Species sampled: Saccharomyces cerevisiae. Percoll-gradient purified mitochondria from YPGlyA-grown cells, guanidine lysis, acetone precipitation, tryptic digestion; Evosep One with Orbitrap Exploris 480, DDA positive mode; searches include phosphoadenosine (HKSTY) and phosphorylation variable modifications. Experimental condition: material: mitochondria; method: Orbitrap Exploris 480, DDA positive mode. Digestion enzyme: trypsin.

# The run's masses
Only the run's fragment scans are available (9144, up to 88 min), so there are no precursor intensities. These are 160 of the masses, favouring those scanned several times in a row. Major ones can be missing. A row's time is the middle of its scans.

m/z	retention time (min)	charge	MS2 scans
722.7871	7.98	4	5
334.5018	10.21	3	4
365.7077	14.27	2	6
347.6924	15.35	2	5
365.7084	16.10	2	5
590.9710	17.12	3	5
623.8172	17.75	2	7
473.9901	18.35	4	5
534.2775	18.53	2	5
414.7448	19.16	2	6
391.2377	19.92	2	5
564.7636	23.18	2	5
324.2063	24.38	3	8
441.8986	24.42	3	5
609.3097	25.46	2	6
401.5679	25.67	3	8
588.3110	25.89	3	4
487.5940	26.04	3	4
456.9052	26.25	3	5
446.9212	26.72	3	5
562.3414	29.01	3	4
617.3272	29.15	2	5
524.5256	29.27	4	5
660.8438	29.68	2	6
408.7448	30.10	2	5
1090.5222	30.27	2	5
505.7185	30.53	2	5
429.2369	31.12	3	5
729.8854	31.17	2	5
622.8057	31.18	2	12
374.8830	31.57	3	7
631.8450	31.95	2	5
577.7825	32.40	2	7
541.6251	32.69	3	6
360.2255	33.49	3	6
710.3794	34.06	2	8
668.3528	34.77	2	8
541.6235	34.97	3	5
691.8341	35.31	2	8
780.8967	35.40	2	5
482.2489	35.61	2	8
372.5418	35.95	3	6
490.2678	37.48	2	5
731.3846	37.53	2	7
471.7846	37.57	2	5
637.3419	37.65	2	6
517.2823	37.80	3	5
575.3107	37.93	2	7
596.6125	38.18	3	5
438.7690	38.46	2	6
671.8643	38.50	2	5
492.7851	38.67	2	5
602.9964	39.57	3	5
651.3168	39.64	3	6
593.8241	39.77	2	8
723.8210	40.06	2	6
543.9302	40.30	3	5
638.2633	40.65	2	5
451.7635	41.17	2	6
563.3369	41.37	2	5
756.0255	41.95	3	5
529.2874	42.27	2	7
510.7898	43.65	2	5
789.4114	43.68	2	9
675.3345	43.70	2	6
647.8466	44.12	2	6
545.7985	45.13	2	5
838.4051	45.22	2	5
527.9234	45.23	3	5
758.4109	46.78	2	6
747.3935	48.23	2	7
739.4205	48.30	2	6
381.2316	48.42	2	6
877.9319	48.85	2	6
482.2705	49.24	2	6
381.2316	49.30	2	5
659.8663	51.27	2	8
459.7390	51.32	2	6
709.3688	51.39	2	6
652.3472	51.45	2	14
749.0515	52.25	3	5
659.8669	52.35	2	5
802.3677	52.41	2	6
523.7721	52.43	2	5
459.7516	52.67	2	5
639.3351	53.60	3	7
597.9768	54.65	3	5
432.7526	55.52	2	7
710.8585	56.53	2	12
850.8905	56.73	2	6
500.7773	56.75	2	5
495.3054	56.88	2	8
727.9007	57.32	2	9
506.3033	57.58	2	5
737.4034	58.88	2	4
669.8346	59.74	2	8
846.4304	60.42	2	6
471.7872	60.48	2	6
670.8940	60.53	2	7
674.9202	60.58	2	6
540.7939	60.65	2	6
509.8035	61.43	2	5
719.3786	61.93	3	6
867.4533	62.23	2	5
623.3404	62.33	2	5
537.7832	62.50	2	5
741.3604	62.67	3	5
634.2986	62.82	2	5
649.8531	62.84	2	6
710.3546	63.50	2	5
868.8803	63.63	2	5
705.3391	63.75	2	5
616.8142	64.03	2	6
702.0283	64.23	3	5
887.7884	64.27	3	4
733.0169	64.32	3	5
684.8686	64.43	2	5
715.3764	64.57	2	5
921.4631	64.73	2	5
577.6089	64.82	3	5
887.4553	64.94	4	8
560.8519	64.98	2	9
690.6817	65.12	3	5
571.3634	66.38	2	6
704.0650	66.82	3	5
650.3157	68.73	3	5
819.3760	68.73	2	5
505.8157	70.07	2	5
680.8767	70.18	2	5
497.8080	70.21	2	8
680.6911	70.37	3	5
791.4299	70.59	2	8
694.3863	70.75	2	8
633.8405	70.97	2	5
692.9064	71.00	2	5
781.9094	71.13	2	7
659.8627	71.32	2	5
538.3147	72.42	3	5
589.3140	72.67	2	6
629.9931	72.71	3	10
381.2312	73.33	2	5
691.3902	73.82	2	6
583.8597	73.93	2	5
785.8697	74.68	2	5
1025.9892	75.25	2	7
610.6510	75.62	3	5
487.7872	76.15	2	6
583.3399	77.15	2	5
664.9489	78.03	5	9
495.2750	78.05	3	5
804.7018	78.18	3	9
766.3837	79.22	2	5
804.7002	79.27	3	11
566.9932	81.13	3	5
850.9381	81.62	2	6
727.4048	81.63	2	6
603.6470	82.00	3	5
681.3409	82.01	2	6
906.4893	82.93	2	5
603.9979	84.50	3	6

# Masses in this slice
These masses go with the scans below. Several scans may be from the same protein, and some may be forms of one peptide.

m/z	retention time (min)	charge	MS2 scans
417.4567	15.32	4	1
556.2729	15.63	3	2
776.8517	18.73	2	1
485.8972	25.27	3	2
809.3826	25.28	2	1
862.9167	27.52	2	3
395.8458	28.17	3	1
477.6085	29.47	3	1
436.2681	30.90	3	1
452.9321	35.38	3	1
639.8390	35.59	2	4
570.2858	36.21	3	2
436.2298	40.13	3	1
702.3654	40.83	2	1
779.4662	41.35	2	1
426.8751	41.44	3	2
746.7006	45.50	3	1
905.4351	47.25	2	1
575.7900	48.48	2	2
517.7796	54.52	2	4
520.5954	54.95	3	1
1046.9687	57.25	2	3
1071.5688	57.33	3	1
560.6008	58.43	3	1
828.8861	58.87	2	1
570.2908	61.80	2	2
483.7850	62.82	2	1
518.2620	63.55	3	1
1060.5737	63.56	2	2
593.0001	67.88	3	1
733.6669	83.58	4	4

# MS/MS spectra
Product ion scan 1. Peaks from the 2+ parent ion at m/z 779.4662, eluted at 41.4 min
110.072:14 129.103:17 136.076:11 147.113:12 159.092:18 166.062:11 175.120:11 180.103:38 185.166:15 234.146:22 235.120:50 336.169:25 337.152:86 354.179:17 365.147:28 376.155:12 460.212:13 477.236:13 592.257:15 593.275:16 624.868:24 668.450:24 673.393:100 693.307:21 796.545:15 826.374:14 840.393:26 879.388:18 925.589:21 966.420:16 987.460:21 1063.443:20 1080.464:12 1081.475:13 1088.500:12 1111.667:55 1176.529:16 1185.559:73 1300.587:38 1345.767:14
Putative IDs:
1. LVPHWEKPIIIGR (prob. 99%)
Assigned peaks: y11++ = 673.39, y9+ = 1111.67, y6+ = 668.45, y10++ = 624.87, y8+ = 925.59, W immonium = 159.09, a2+ = 185.17, y7+ = 796.55, H immonium = 110.07, y1+ = 175.12

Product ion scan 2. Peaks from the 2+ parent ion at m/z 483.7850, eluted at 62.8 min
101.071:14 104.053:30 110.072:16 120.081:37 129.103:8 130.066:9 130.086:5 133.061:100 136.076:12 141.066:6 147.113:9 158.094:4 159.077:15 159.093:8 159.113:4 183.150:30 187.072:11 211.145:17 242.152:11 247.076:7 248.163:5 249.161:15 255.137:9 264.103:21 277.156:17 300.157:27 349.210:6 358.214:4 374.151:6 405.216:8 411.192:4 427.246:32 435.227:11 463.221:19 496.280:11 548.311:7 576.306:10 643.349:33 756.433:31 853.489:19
Putative IDs:
1. LPLFFTTK (prob. 99%)
Assigned peaks: F immonium = 120.08, y5+ = 643.35, y7++ = 427.25, y6+ = 756.43, a2+ = 183.15, y7+ = 853.49, b2+ = 211.15, y4+ = 496.28, y1+ = 147.11, y1-H2O+ = 129.10, y3+ = 349.21, y2+ = 248.16, y1-NH3+ = 130.09, int PLF = 358.21

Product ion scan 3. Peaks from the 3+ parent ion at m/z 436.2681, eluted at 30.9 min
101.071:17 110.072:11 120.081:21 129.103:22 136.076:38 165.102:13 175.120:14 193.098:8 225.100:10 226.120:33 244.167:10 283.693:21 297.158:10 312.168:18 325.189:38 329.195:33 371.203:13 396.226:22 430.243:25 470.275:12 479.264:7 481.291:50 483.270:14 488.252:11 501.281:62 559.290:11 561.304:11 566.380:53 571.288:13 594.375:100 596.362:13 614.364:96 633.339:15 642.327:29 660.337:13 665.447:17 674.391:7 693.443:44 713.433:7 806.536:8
Putative IDs:
1. LRPNIVIATPGR (prob. 99%)
Assigned peaks: b5+ = 594.38, y6+ = 614.36, y5+ = 501.28, a5+ = 566.38, b4+ = 481.29, b6+ = 693.44, int PNI = 325.19, y3+ = 329.20, y4+ = 430.24, y3-NH3+ = 312.17, a6+ = 665.45, y5-H2O+ = 483.27, y1+ = 175.12, y3++ = 165.10, b7+ = 806.54, y7+ = 713.43

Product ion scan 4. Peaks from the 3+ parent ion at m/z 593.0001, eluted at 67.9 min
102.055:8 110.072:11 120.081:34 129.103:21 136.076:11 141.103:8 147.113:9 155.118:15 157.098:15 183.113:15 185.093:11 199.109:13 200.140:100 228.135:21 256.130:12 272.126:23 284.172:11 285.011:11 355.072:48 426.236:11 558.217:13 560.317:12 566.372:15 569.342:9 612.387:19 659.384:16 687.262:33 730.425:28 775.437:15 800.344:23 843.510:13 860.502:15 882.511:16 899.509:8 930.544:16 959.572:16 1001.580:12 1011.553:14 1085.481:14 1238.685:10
Putative IDs:
1. NIPTLNLEAELATLHK (prob. 99%)
Assigned peaks: a2+ = 200.14, b2+ = 228.14, y1-H2O+ = 129.10, y8+ = 882.51, y14++ = 775.44, y9+ = 1011.55, b4+ = 426.24, H immonium = 110.07, y2+ = 284.17, y11+ = 1238.69, y1+ = 147.11, y5+ = 569.34, E immonium = 102.06

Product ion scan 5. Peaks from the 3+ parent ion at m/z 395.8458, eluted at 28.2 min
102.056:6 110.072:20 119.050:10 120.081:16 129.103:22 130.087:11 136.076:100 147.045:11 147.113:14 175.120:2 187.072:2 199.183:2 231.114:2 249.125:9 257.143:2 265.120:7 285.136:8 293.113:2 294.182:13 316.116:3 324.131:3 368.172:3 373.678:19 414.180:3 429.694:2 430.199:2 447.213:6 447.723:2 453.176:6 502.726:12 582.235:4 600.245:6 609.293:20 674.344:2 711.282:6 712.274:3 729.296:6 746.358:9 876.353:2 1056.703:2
Putative IDs:
1. YEFHGEEFK (prob. 99%)
Assigned peaks: Y immonium = 136.08, y1-H2O+ = 129.10, H immonium = 110.07, y5+ = 609.29, y6++ = 373.68, F immonium = 120.08, y1+ = 147.11, y2+ = 294.18, y8-H2O++ = 502.73, y1-NH3+ = 130.09, y6+ = 746.36, int FH = 285.14, a2+ = 265.12, int HGEE = 453.18, y7++ = 447.21, E immonium = 102.06, int HGE = 324.13, int GEE = 316.12, int EFH = 414.18, int FH-CO = 257.14, int GE = 187.07, b2+ = 293.11

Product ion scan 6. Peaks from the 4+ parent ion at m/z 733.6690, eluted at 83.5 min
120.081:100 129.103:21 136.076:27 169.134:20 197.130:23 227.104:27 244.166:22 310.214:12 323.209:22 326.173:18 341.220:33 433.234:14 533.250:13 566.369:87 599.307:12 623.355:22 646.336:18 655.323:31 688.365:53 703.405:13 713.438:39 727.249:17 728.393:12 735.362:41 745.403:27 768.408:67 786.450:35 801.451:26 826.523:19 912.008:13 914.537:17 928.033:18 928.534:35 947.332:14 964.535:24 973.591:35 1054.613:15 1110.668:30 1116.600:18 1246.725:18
Putative IDs:
1. AFHELGIPVIPNPSHIVPVLIGNADLAK (prob. 90%)
Assigned peaks: F immonium = 120.08, b7+ = 768.41, y7+ = 688.37, y18++ isotope = 928.53, b6+ = 655.32, y11+ = 1110.67, y8+ = 801.45, b9+ = 964.54, y1-H2O+ = 129.10, int PNPSHI = 646.34, y18++ = 928.03, y9+ = 914.54, b8++ = 433.23, int PNPSH = 533.25, int IPV = 310.21, b14-NH3++ = 728.39

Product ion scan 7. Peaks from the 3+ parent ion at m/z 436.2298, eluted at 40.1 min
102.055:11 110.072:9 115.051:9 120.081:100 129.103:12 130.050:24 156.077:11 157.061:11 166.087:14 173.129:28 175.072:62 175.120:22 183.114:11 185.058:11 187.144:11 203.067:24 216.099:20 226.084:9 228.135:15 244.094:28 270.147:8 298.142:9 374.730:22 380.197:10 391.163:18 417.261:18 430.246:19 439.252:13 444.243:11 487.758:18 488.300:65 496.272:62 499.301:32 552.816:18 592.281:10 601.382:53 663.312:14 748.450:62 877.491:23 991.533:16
Putative IDs:
1. DSINEFLANKR (prob. 99%)
Assigned peaks: F immonium = 120.08, y4+ = 488.30, y6+ = 748.45, y8++ = 496.27, a2+ = 175.07, y5+ = 601.38, int NE = 244.09, b2+ = 203.07, y7+ = 877.49, y1+ = 175.12, y6++ = 374.73, int NE-CO = 216.10, y7-H2O++ = 430.25, int NEF = 391.16, y8-NH3++ = 487.76, y9++ = 552.82, y3+ = 417.26, y8+ = 991.53, int IN = 228.14, y7++ = 439.25, E immonium = 102.06, b2-H2O+ = 185.06, int NE-H2O = 226.08, b3-H2O+ = 298.14

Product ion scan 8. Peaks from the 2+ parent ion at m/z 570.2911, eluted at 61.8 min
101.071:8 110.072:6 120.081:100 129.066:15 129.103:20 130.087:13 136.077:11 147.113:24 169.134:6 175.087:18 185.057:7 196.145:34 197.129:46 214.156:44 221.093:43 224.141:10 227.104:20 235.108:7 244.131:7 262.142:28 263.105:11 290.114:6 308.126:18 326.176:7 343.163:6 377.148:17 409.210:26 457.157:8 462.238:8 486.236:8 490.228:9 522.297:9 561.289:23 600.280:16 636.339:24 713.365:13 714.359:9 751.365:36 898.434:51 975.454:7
Putative IDs:
1. QIFDNLFDK (prob. 99%)
Assigned peaks: F immonium = 120.08, y7+ = 898.43, a2+ = 214.16, y6+ = 751.37, y2+ = 262.14, y3+ = 409.21, y1+ = 147.11, y5+ = 636.34, prec-H2O++ = 561.29, y1-H2O+ = 129.10, int FDN = 377.15, b5-H2O+ = 600.28, b6-H2O+ = 713.37, y1-NH3+ = 130.09, int FD = 263.11, b2-H2O+ = 224.14, int IFDN = 490.23, y4+ = 522.30, a1+ = 101.07, b4-H2O+ = 486.24, b8-H2O+ = 975.45, int FD-CO = 235.11, y2-H2O+ = 244.13, int DNL = 343.16

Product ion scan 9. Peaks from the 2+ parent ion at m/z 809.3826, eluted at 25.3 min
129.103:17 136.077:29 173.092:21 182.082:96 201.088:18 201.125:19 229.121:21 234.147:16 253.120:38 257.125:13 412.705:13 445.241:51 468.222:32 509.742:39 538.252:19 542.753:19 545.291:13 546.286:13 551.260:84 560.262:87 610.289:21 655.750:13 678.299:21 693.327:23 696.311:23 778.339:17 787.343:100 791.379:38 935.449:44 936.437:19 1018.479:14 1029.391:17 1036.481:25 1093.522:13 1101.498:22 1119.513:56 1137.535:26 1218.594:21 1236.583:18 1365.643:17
Putative IDs:
1. AANLAHDNQTTVEAY (prob. 99%)
Assigned peaks: y1+ = 182.08, b11-H2O++ = 560.26, b11-H2O+ = 1119.51, b9+ = 935.45, b10-H2O++ = 509.74, y2+ = 253.12, b9++ = 468.22, Y immonium = 136.08, b11+ = 1137.54, b10+ = 1036.48, b7+ = 693.33, int EA-CO = 173.09, b12-NH3++ = 610.29, int VE = 229.12, b12-H2O+ = 1218.59, int TV = 201.13, b12+ = 1236.58, int EA = 201.09, b13+ = 1365.64, b10-H2O+ = 1018.48, b3+ = 257.13

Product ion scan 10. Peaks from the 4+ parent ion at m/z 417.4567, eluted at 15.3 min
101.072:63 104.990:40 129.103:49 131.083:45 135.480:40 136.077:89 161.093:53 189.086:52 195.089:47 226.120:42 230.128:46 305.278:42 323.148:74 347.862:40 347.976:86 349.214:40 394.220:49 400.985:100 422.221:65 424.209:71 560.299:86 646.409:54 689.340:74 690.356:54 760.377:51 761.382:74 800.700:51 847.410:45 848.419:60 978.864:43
Putative IDs:
1. GHAGVQGNVSAETHFR (prob. 99%)
Assigned peaks: y4+ = 560.30, y5+ = 689.34, b4+ = 323.15, y7++ = 424.21, b5+ = 422.22, Q immonium = 101.07, y6+ = 760.38, a5+ = 394.22, b2+ = 195.09, y3++ = 230.13, y7+ = 847.41

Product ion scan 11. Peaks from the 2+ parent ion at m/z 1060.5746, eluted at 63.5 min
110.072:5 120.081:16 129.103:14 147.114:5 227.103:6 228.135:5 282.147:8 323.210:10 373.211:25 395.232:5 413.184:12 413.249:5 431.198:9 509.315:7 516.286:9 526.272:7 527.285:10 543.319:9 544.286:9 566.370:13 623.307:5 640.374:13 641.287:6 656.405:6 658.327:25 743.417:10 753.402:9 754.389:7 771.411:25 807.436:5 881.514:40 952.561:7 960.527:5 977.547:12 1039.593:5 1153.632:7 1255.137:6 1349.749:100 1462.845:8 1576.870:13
Putative IDs:
1. MPTTINIPVNSAPGALGLPEK (prob. 99%)
Assigned peaks: y14+ = 1349.75, y9+ = 881.51, b7+ = 771.41, b6+ = 658.33, y3+ = 373.21, y1-H2O+ = 129.10, int PTTINI = 640.37, y16+ = 1576.87, b4-H2O+ = 413.18, int PTTIN = 527.29, a7+ = 743.42, y5+ = 543.32, a5+ = 516.29, b7-H2O+ = 753.40, b4+ = 431.20, b5+ = 544.29, y15+ = 1462.85, b7-NH3+ = 754.39, y12+ = 1153.63, b5-H2O+ = 526.27, int PGALGL = 509.32, y10+ = 952.56, y6+ = 656.41, int PE = 227.10, int IN = 228.14, y11+ = 1039.59, y1+ = 147.11

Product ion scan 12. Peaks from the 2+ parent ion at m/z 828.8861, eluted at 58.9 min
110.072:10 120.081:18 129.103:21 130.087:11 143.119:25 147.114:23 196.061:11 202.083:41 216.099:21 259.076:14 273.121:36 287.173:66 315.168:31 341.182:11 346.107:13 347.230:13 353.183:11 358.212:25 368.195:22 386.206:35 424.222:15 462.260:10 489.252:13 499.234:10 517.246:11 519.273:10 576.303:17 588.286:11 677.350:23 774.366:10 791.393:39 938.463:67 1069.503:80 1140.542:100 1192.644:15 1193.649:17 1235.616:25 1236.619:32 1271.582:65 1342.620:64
Putative IDs:
1. SGGIAMAMFNTNDSIK (prob. 99%)
Assigned peaks: y10+ = 1140.54, y9+ = 1069.50, y8+ = 938.46, a4+ = 287.17, y11+ = 1271.58, y12+ = 1342.62, b3+ = 202.08, y7+ = 791.39, b5+ = 386.21, b4+ = 315.17, a5+ = 358.21, y6+ = 677.35, y1+ = 147.11, b5-H2O+ = 368.20, int NT = 216.10, y1-H2O+ = 129.10, F immonium = 120.08, y5+ = 576.30, a6+ = 489.25, y3+ = 347.23, y1-NH3+ = 130.09, b6+ = 517.25, b7+ = 588.29, b6-H2O+ = 499.23, y4+ = 462.26, y7-NH3+ = 774.37

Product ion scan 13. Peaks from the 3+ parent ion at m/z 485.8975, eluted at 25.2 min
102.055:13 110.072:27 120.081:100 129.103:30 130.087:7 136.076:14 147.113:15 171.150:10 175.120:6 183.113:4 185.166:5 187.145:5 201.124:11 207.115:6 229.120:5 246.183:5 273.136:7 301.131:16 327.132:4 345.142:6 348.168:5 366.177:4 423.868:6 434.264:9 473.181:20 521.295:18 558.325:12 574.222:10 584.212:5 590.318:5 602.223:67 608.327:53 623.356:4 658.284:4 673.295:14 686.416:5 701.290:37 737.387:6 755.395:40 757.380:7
Putative IDs:
1. HYGDEVFSSSTVK (prob. 99%)
Assigned peaks: F immonium = 120.08, b5+ = 602.22, y6+ = 608.33, y7+ = 755.40, b6+ = 701.29, y1-H2O+ = 129.10, H immonium = 110.07, b4+ = 473.18, y5+ = 521.30, b2+ = 301.13, y1+ = 147.11, a6+ = 673.30, Y immonium = 136.08, E immonium = 102.06, int TV = 201.12, y4+ = 434.26, y1-NH3+ = 130.09, a2+ = 273.14, y7-H2O+ = 737.39, b5-H2O+ = 584.21, y2+ = 246.18, y6-H2O+ = 590.32, int EV = 229.12, int TV-H2O = 183.11

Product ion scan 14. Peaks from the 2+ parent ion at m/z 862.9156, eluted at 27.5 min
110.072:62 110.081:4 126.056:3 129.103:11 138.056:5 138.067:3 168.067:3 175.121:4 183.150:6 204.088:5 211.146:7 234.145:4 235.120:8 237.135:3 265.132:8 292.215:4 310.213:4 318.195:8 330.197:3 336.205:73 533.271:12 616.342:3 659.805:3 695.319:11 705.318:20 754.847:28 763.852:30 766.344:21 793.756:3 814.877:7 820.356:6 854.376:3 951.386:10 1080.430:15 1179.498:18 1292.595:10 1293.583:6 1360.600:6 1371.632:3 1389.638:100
Putative IDs:
1. VVHPIVEMDGDEQTR (prob. 99%)
Assigned peaks: y12+ = 1389.64, b3+ = 336.21, H immonium = 110.07, y13++ = 763.85, y13-H2O++ = 754.85, y6+ = 705.32, y10+ = 1179.50, y9+ = 1080.43, y4+ = 533.27, y12++ = 695.32, y11+ = 1292.60, y8+ = 951.39, b3-H2O+ = 318.20, int HP = 235.12, int PI = 211.15, int PI-CO = 183.15, y7+ = 820.36, y1+ = 175.12, int PIV = 310.21, int VH = 237.14, y12-H2O+ = 1371.63

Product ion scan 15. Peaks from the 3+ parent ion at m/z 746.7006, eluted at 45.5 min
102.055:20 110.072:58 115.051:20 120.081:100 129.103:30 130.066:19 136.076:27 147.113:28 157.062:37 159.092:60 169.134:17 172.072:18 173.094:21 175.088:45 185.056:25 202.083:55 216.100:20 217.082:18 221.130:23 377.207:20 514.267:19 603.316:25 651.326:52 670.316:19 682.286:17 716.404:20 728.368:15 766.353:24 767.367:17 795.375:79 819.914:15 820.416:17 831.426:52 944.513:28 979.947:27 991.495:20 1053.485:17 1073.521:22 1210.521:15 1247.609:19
Putative IDs:
1. KYM(+15.99)DQLPVSSELDIDQNVK (prob. 90%)
Assigned peaks: b6+ = 795.38, y7+ = 831.43, y1-H2O+ = 129.10, y8+ = 944.51, y1+ = 147.11, Y immonium = 136.08, y5+ = 603.32, y6+ = 716.40, E immonium = 102.06, b8+ = 991.50, y11+ = 1247.61, b5+ = 682.29

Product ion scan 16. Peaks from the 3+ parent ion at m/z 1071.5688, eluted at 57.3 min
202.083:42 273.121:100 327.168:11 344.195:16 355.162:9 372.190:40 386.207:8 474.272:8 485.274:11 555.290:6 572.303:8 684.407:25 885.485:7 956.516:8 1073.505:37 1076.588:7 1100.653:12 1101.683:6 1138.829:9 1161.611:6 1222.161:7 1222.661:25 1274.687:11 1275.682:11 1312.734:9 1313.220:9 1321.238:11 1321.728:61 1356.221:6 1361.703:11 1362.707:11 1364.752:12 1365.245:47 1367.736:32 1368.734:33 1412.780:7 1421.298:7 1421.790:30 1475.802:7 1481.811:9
Putative IDs:
1. SNAVLSPTPQVTEHGTIIPSNLASNPLNVNK (prob. 90%)
Assigned peaks: b3+ = 273.12, b2+ = 202.08, b4+ = 372.19, y13+ isotope = 1368.73, y13+ = 1367.74, y6+ = 684.41, a4+ = 344.20, b5+ = 485.27, int TPQ = 327.17, b27-NH3++ = 1361.70, b4-NH3+ = 355.16, int SNLA = 386.21, y4+ = 474.27, y9+ = 956.52, b6+ = 572.30, y23++ = 1222.16, y8+ = 885.49, b11-H2O+ = 1076.59, y26-NH3++ = 1356.22

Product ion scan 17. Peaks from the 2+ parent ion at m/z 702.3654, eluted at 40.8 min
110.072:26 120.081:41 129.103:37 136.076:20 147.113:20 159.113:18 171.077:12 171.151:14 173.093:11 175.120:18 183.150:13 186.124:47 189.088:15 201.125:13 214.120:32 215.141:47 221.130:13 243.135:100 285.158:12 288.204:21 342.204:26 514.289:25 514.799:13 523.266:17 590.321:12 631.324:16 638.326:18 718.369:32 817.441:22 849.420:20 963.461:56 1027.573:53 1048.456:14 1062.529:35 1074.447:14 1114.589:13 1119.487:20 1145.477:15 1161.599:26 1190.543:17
Putative IDs:
1. LEVVNMQNTIDK (prob. 99%)
Assigned peaks: b2+ = 243.14, y8+ = 963.46, a2+ = 215.14, y1-H2O+ = 129.10, y9+ = 1062.53, y6+ = 718.37, y10+ = 1161.60, b3+ = 342.20, y7+ = 849.42, y1+ = 147.11, y5+ = 590.32

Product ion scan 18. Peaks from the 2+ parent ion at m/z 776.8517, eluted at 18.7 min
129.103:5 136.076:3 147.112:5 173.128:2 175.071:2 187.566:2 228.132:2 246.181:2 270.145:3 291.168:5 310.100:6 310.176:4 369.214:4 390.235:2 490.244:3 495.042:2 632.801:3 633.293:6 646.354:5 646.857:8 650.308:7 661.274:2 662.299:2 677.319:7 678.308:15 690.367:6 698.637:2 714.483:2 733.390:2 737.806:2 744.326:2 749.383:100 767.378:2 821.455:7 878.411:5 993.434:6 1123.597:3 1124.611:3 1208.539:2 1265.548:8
Putative IDs:
1. SSIGSQDSSDVEDVK (prob. 90%)
Assigned peaks: y12+ = 1265.55, y9+ = 993.43, y8+ = 878.41, y1-H2O+ = 129.10, y1+ = 147.11, b3-H2O+ = 270.15, y4+ = 490.24, y2+ = 246.18, y11+ = 1208.54, b2+ = 175.07

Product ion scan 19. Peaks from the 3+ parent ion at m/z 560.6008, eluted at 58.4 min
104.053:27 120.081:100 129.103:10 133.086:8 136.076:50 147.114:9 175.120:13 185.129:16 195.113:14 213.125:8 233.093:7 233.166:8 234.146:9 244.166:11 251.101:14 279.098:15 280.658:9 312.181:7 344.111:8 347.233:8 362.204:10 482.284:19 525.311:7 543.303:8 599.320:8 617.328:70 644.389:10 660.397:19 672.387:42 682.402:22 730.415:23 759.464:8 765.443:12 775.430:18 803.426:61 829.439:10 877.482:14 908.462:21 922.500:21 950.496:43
Putative IDs:
1. YDLMNDVM(+15.99)SLGIHR (prob. 85%)
2. something else (prob. 15%)
Assigned peaks: Y immonium = 136.08, M immonium = 104.05, y6+ = 682.40, y4+ = 482.28, b2+ = 279.10, a2+ = 251.10, y1+ = 175.12, y7-CH4SO+ = 765.44, y7+ = 829.44, y2+ = 312.18
Likely also present: RPIASFMFLGPTGTGK, 3+, precursor 560.64. Ions: y1+ = 147.11, y4+ = 362.20, y7+ = 617.33, b6+ = 672.39, y8+ = 730.42, b7+ = 803.43, y9+ = 877.48, b8+ = 950.50

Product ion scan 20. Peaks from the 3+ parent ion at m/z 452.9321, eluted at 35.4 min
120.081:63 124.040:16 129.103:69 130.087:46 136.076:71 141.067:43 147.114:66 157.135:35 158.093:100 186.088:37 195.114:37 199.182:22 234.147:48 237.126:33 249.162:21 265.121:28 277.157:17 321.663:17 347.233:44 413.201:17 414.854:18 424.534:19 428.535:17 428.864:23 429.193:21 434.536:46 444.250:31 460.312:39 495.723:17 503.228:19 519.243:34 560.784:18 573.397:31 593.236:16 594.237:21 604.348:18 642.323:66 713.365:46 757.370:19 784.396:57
Putative IDs:
1. IRQEDAALLLSK (prob. 99%)
Assigned peaks: y1-H2O+ = 129.10, b5+ = 642.32, y1+ = 147.11, b7+ = 784.40, y2+ = 234.15, y1-NH3+ = 130.09, b6+ = 713.37, y3+ = 347.23, y4+ = 460.31, y5+ = 573.40, b5++ = 321.66

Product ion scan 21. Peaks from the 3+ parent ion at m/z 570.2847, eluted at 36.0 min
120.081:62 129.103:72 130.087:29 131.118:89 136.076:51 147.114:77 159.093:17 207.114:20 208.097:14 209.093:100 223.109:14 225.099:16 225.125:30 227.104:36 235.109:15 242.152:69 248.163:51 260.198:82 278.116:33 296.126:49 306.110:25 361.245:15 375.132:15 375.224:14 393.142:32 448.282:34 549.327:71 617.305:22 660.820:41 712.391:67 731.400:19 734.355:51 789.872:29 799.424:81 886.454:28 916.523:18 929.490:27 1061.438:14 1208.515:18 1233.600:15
Putative IDs:
1. LQFSSDDGKENIDLK (prob. 99%)
Assigned peaks: y2+ = 260.20, y1+ = 147.11, y1-H2O+ = 129.10, b2+ = 242.15, F immonium = 120.08, y13++ = 734.36, y12++ = 660.82, b2-NH3+ = 225.13, y1-NH3+ = 130.09, y14-NH3++ = 789.87, y11++ = 617.31, y6+ = 731.40, y8+ = 916.52, y11+ = 1233.60, y3+ = 375.22

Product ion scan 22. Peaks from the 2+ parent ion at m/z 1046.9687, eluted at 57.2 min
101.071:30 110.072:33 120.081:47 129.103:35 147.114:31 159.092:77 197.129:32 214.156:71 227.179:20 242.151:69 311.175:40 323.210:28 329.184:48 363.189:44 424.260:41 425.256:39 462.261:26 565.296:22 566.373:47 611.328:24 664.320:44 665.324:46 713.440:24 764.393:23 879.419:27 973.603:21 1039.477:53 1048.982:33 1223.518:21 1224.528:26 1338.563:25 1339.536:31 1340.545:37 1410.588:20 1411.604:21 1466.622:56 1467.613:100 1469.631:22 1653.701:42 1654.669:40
Putative IDs:
1. QLSLWGADNDDDVSDVTDK (prob. 90%)
Assigned peaks: W immonium = 159.09, a2+ = 214.16, b2+ = 242.15, b3+ = 329.18, y6+ = 664.32, y3+ = 363.19, b4-H2O+ = 424.26, b3-H2O+ = 311.18, y1-H2O+ = 129.10, y1+ = 147.11, a1+ = 101.07, y4+ = 462.26

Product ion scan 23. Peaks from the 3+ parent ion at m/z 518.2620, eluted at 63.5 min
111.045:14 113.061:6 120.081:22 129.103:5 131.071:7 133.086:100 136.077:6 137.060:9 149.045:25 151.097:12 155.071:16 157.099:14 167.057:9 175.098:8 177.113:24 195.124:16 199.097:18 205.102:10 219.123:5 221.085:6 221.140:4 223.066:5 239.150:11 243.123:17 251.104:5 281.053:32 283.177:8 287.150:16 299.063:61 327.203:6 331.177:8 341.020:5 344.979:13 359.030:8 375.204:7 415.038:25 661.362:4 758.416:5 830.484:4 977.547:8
Putative IDs:
1. TMDDIFNDIVNKK (prob. 60%)
2. something else (prob. 40%)
Assigned peaks: F immonium = 120.08, a2+ = 205.10, y8+ = 977.55, y1-H2O+ = 129.10, y7+ = 830.48

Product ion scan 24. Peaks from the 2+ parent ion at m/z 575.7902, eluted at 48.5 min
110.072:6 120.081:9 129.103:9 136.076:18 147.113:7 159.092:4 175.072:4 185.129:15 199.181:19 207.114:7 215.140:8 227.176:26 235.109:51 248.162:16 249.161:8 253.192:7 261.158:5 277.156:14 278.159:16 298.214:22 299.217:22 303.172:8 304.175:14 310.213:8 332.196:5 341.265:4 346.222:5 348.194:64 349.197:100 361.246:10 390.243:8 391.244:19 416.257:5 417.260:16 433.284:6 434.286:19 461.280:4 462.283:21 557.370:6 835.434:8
Compared with scan 7, the neutral mass is about 156.10 Da lighter. Shifted by that mass: scan 7's y3+ to 261.16 (y2+ here), y4+ to 332.20 (y3+ here), y8+ to 835.43 (y7+ here).
Putative IDs:
1. DSINEFLANK (prob. 90%)
Assigned peaks: F immonium = 120.08, y1-H2O+ = 129.10, y7+ = 835.43, y1+ = 147.11, y2+ = 261.16, y3+ = 332.20, a2+ = 175.07

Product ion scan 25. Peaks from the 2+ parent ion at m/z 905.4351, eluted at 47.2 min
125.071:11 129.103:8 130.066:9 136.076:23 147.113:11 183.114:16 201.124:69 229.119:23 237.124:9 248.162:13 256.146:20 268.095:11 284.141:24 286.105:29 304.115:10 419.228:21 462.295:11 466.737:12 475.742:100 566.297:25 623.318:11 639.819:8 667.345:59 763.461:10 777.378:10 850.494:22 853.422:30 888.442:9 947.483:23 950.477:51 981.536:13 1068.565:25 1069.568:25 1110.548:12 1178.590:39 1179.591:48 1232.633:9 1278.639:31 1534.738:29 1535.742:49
Putative IDs:
1. DLSTDPAYGLTSDEVAR (prob. 90%)
Assigned peaks: a2+ = 201.12, y12+ = 1278.64, int STD-H2O = 286.11, b2+ = 229.12, Y immonium = 136.08, y9+ = 947.48, y10+ = 1110.55, int STD = 304.12, y7+ = 777.38, y12++ = 639.82

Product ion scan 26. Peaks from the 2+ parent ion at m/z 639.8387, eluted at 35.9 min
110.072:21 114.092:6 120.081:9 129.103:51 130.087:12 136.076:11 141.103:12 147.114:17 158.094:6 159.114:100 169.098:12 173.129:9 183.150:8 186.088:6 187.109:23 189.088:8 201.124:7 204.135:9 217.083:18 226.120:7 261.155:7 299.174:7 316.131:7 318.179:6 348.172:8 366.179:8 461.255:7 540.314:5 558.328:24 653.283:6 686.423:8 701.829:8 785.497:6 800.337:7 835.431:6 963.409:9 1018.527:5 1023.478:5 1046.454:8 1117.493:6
Compared with scan 24, the neutral mass is about 128.10 Da heavier. Shared peaks include scan 24's y1+, y2+ and y7+.
Putative IDs:
1. KDSINEFLANK (prob. 90%)
Assigned peaks: y1-H2O+ = 129.10, y1+ = 147.11, y1-NH3+ = 130.09, F immonium = 120.08, y2+ = 261.16, b2-H2O+ = 226.12, y7+ = 835.43, b9+ = 1018.53

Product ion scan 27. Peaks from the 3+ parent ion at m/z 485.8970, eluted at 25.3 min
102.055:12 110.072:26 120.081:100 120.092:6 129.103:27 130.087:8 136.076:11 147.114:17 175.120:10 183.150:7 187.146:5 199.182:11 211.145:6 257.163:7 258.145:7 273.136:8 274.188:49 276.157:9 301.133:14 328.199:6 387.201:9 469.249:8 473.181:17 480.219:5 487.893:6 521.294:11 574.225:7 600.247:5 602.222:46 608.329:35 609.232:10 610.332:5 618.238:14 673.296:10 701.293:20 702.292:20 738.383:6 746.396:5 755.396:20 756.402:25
The same precursor as scan 13 and at about the same time. Shared peaks include scan 13's b2+, b4+, b5+, b6+, y1+, y5+, y6+ and y7+.
Putative IDs:
1. HYGDEVFSSSTVK (prob. 99%)
Assigned peaks: F immonium = 120.08, b5+ = 602.22, y6+ = 608.33, y1-H2O+ = 129.10, H immonium = 110.07, y7+ = 755.40, b6+ = 701.29, b4+ = 473.18, y1+ = 147.11, b2+ = 301.13, E immonium = 102.06, y5+ = 521.29, Y immonium = 136.08, a6+ = 673.30, y1-NH3+ = 130.09, a2+ = 273.14, a5+ = 574.23, y7-NH3+ = 738.38, prec-NH3+++ = 480.22

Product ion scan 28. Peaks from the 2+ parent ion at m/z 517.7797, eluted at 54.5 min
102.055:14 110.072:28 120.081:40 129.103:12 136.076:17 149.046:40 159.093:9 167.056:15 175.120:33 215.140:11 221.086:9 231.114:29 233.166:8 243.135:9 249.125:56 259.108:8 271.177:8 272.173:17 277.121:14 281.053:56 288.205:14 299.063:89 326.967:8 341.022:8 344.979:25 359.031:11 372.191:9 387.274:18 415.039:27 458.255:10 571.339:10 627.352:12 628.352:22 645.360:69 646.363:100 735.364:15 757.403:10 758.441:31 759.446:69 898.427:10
Putative IDs:
1. EFIEEVLR (prob. 99%)
Assigned peaks: y5+ = 645.36, a2+ = 249.13, F immonium = 120.08, y1+ = 175.12, y6+ = 758.44, y3+ = 387.27, b2+ = 277.12, y2+ = 288.21, a1+ = 102.06, y5-H2O+ = 627.35, b3-H2O+ = 372.19, y2-NH3+ = 271.18, b2-H2O+ = 259.11

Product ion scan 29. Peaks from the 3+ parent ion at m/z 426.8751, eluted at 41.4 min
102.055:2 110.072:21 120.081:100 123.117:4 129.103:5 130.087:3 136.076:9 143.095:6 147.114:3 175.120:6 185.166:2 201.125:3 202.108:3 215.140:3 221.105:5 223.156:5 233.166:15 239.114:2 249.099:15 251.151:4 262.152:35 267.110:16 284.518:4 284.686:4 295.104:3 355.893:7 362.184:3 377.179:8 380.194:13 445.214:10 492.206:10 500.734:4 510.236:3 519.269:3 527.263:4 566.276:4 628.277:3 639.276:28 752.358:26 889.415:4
Putative IDs:
1. FIEHIFDDSR (prob. 99%)
Assigned peaks: F immonium = 120.08, y2+ = 262.15, y5+ = 639.28, y6+ = 752.36, H immonium = 110.07, int EH = 267.11, int EH-H2O = 249.10, a2+ = 233.17, int IEH = 380.19, y7++ = 445.21, y4+ = 492.21, y3+ = 377.18, y1+ = 175.12, int HI-CO = 223.16, y9++ = 566.28, int HI = 251.15, y7+ = 889.42, b4+ = 527.26, y8-H2O++ = 500.73, int IEH-H2O = 362.18, int EH-CO = 239.11, E immonium = 102.06

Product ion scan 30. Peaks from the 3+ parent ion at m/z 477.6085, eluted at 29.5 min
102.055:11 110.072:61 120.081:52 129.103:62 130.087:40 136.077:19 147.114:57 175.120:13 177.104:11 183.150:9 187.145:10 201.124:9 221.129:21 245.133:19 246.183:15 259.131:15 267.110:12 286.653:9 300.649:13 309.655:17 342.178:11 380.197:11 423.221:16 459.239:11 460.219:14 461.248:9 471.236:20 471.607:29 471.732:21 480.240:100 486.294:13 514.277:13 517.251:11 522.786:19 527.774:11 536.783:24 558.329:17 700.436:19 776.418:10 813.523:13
Putative IDs:
1. HELHTLNNILVK (prob. 99%)
Assigned peaks: b8++ = 480.24, y1-H2O+ = 129.10, H immonium = 110.07, y1+ = 147.11, y1-NH3+ = 130.09, prec-H2O+++ = 471.61, b9++ = 536.78, b8-NH3++ = 471.73, b8-H2O++ = 471.24, y6+ = 700.44, b5++ = 309.66, b7++ = 423.22, b4++ = 259.13, y2+ = 246.18, b5-H2O++ = 300.65, y7+ = 813.52, b2+ = 267.11, b3+ = 380.20, E immonium = 102.06, b4+ = 517.25, b9-H2O++ = 527.77, int LNN = 342.18

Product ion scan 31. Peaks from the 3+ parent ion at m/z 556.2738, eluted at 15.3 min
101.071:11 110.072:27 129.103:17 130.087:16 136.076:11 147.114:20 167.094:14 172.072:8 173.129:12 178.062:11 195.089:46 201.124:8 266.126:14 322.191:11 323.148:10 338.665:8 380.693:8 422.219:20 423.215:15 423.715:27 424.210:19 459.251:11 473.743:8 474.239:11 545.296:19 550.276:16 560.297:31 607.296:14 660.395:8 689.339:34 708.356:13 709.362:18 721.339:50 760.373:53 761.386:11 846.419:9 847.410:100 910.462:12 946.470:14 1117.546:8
The same neutral mass as scan 10, at another charge and at about the same time. The peaks in common include that scan's b2+, b4+, b5+, y4+, y5+, y6+, y7+ and y7++.
Putative IDs:
1. GHAGVQGNVSAETHFR (prob. 99%)
Assigned peaks: y7+ = 847.41, y6+ = 760.37, b8+ = 721.34, b2+ = 195.09, y5+ = 689.34, y4+ = 560.30, H immonium = 110.07, b5+ = 422.22, y7++ = 424.21, b6+ = 550.28, a2+ = 167.09, b7+ = 607.30, y8+ = 946.47, b3+ = 266.13, y2+ = 322.19, y3+ = 459.25, Q immonium = 101.07, b4+ = 323.15, y10+ = 1117.55, y6++ = 380.69, int GN = 172.07, y8++ = 473.74

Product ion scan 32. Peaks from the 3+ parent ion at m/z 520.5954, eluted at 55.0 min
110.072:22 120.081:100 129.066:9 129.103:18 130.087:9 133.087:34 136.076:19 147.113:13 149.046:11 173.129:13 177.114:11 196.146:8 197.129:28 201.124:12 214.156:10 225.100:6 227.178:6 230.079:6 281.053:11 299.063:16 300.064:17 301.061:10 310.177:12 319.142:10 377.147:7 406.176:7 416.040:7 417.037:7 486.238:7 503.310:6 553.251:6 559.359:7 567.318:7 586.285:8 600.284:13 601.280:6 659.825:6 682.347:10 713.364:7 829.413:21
Compared with scan 8, this peptide measures about 420.20 Da heavier. The peaks in common include that scan's y1+. Moved by the same mass: scan 8's y2+ to 682.35 (y5+ here), y3+ to 829.41 (y6+ here).
Putative IDs:
1. QIFDNLFDKEYK (prob. 99%)
Assigned peaks: F immonium = 120.08, y6+ = 829.41, Y immonium = 136.08, y1-H2O+ = 129.10, b5-H2O+ = 600.28, y1+ = 147.11, y2+ = 310.18, a2+ = 214.16, y5+ = 682.35, y1-NH3+ = 130.09, y9++ = 586.29, b6-H2O+ = 713.36, y4+ = 567.32, int FDN = 377.15, b4-H2O+ = 486.24, int DN = 230.08, y10++ = 659.83

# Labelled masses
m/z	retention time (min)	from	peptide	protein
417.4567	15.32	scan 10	GHAGVQGNVSAETHFR	BOL1
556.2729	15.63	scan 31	GHAGVQGNVSAETHFR	BOL1
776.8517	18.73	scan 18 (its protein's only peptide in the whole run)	SSIGSQDSSDVEDVK	SPG4 (rests on one peptide)
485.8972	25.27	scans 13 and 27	HYGDEVFSSSTVK	PMA2
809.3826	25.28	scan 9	AANLAHDNQTTVEAY	EIS1
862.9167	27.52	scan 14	VVHPIVEMDGDEQTR	IDP3
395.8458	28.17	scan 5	YEFHGEEFK	FRA1
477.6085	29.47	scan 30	HELHTLNNILVK	SEC15
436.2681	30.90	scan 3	LRPNIVIATPGR	MSS116
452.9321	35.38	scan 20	IRQEDAALLLSK	SEC15
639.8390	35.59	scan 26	KDSINEFLANK	AIM41
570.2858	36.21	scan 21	LQFSSDDGKENIDLK	IDP3
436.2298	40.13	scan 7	DSINEFLANKR	AIM41
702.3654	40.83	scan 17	LEVVNMQNTIDK	PEX14
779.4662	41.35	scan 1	LVPHWEKPIIIGR	IDP3
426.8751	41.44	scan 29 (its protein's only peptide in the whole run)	FIEHIFDDSR	MPD2 (rests on one peptide)
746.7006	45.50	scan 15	KYM(+15.99)DQLPVSSELDIDQNVK	AIM41
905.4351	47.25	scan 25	DLSTDPAYGLTSDEVAR	PMA2
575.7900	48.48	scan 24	DSINEFLANK	AIM41
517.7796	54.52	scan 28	EFIEEVLR	TRM1
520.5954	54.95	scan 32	QIFDNLFDKEYK	IDP3
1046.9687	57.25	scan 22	QLSLWGADNDDDVSDVTDK	LSP1
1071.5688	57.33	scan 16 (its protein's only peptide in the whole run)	SNAVLSPTPQVTEHGTIIPSNLASNPLNVNK	MAM3 (rests on one peptide)
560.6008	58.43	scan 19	YDLMNDVM(+15.99)SLGIHR	COQ5
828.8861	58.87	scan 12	SGGIAMAMFNTNDSIK	IDP3
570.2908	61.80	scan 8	QIFDNLFDK	IDP3
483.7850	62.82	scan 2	LPLFFTTK	IDP3
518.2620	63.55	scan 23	TMDDIFNDIVNKK (uncertain)	SEC15, if the peptide is right
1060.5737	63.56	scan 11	MPTTINIPVNSAPGALGLPEK	RDL2
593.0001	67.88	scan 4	NIPTLNLEAELATLHK	HEM1
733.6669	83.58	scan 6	AFHELGIPVIPNPSHIVPVLIGNADLAK	HEM1

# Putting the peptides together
- Scans 1, 2, 8, 12, 14, 21 and 32: 7 peptides of Isocitrate dehydrogenase [NADP] (IDP3, P53982). These scans cover residues 6-20, 120-132, 154-168, 175-190, 205-212 and 225-236 of its 420 residues.
- Scans 4 and 6: 2 peptides of 5-aminolevulinate synthase, mitochondrial (HEM1, P09950). These scans cover residues 157-172 and 404-431 of its 548 residues.
- Scans 7, 15, 24 and 26: 4 peptides of Altered inheritance of mitochondria protein 41, mitochondrial (AIM41, Q12032). These scans cover residues 87-98 and 114-132 of its 185 residues.
- Scans 13, 25 and 27: 2 peptides of Plasma membrane ATPase 2 (PMA2, P19657). These scans cover residues 108-124 and 269-281 of its 947 residues.
- Scans 20 and 30: 2 peptides of Exocyst complex component SEC15 (SEC15, P22224). These scans cover residues 581-592 and 852-863 of its 910 residues. Scan 23 may belong here too.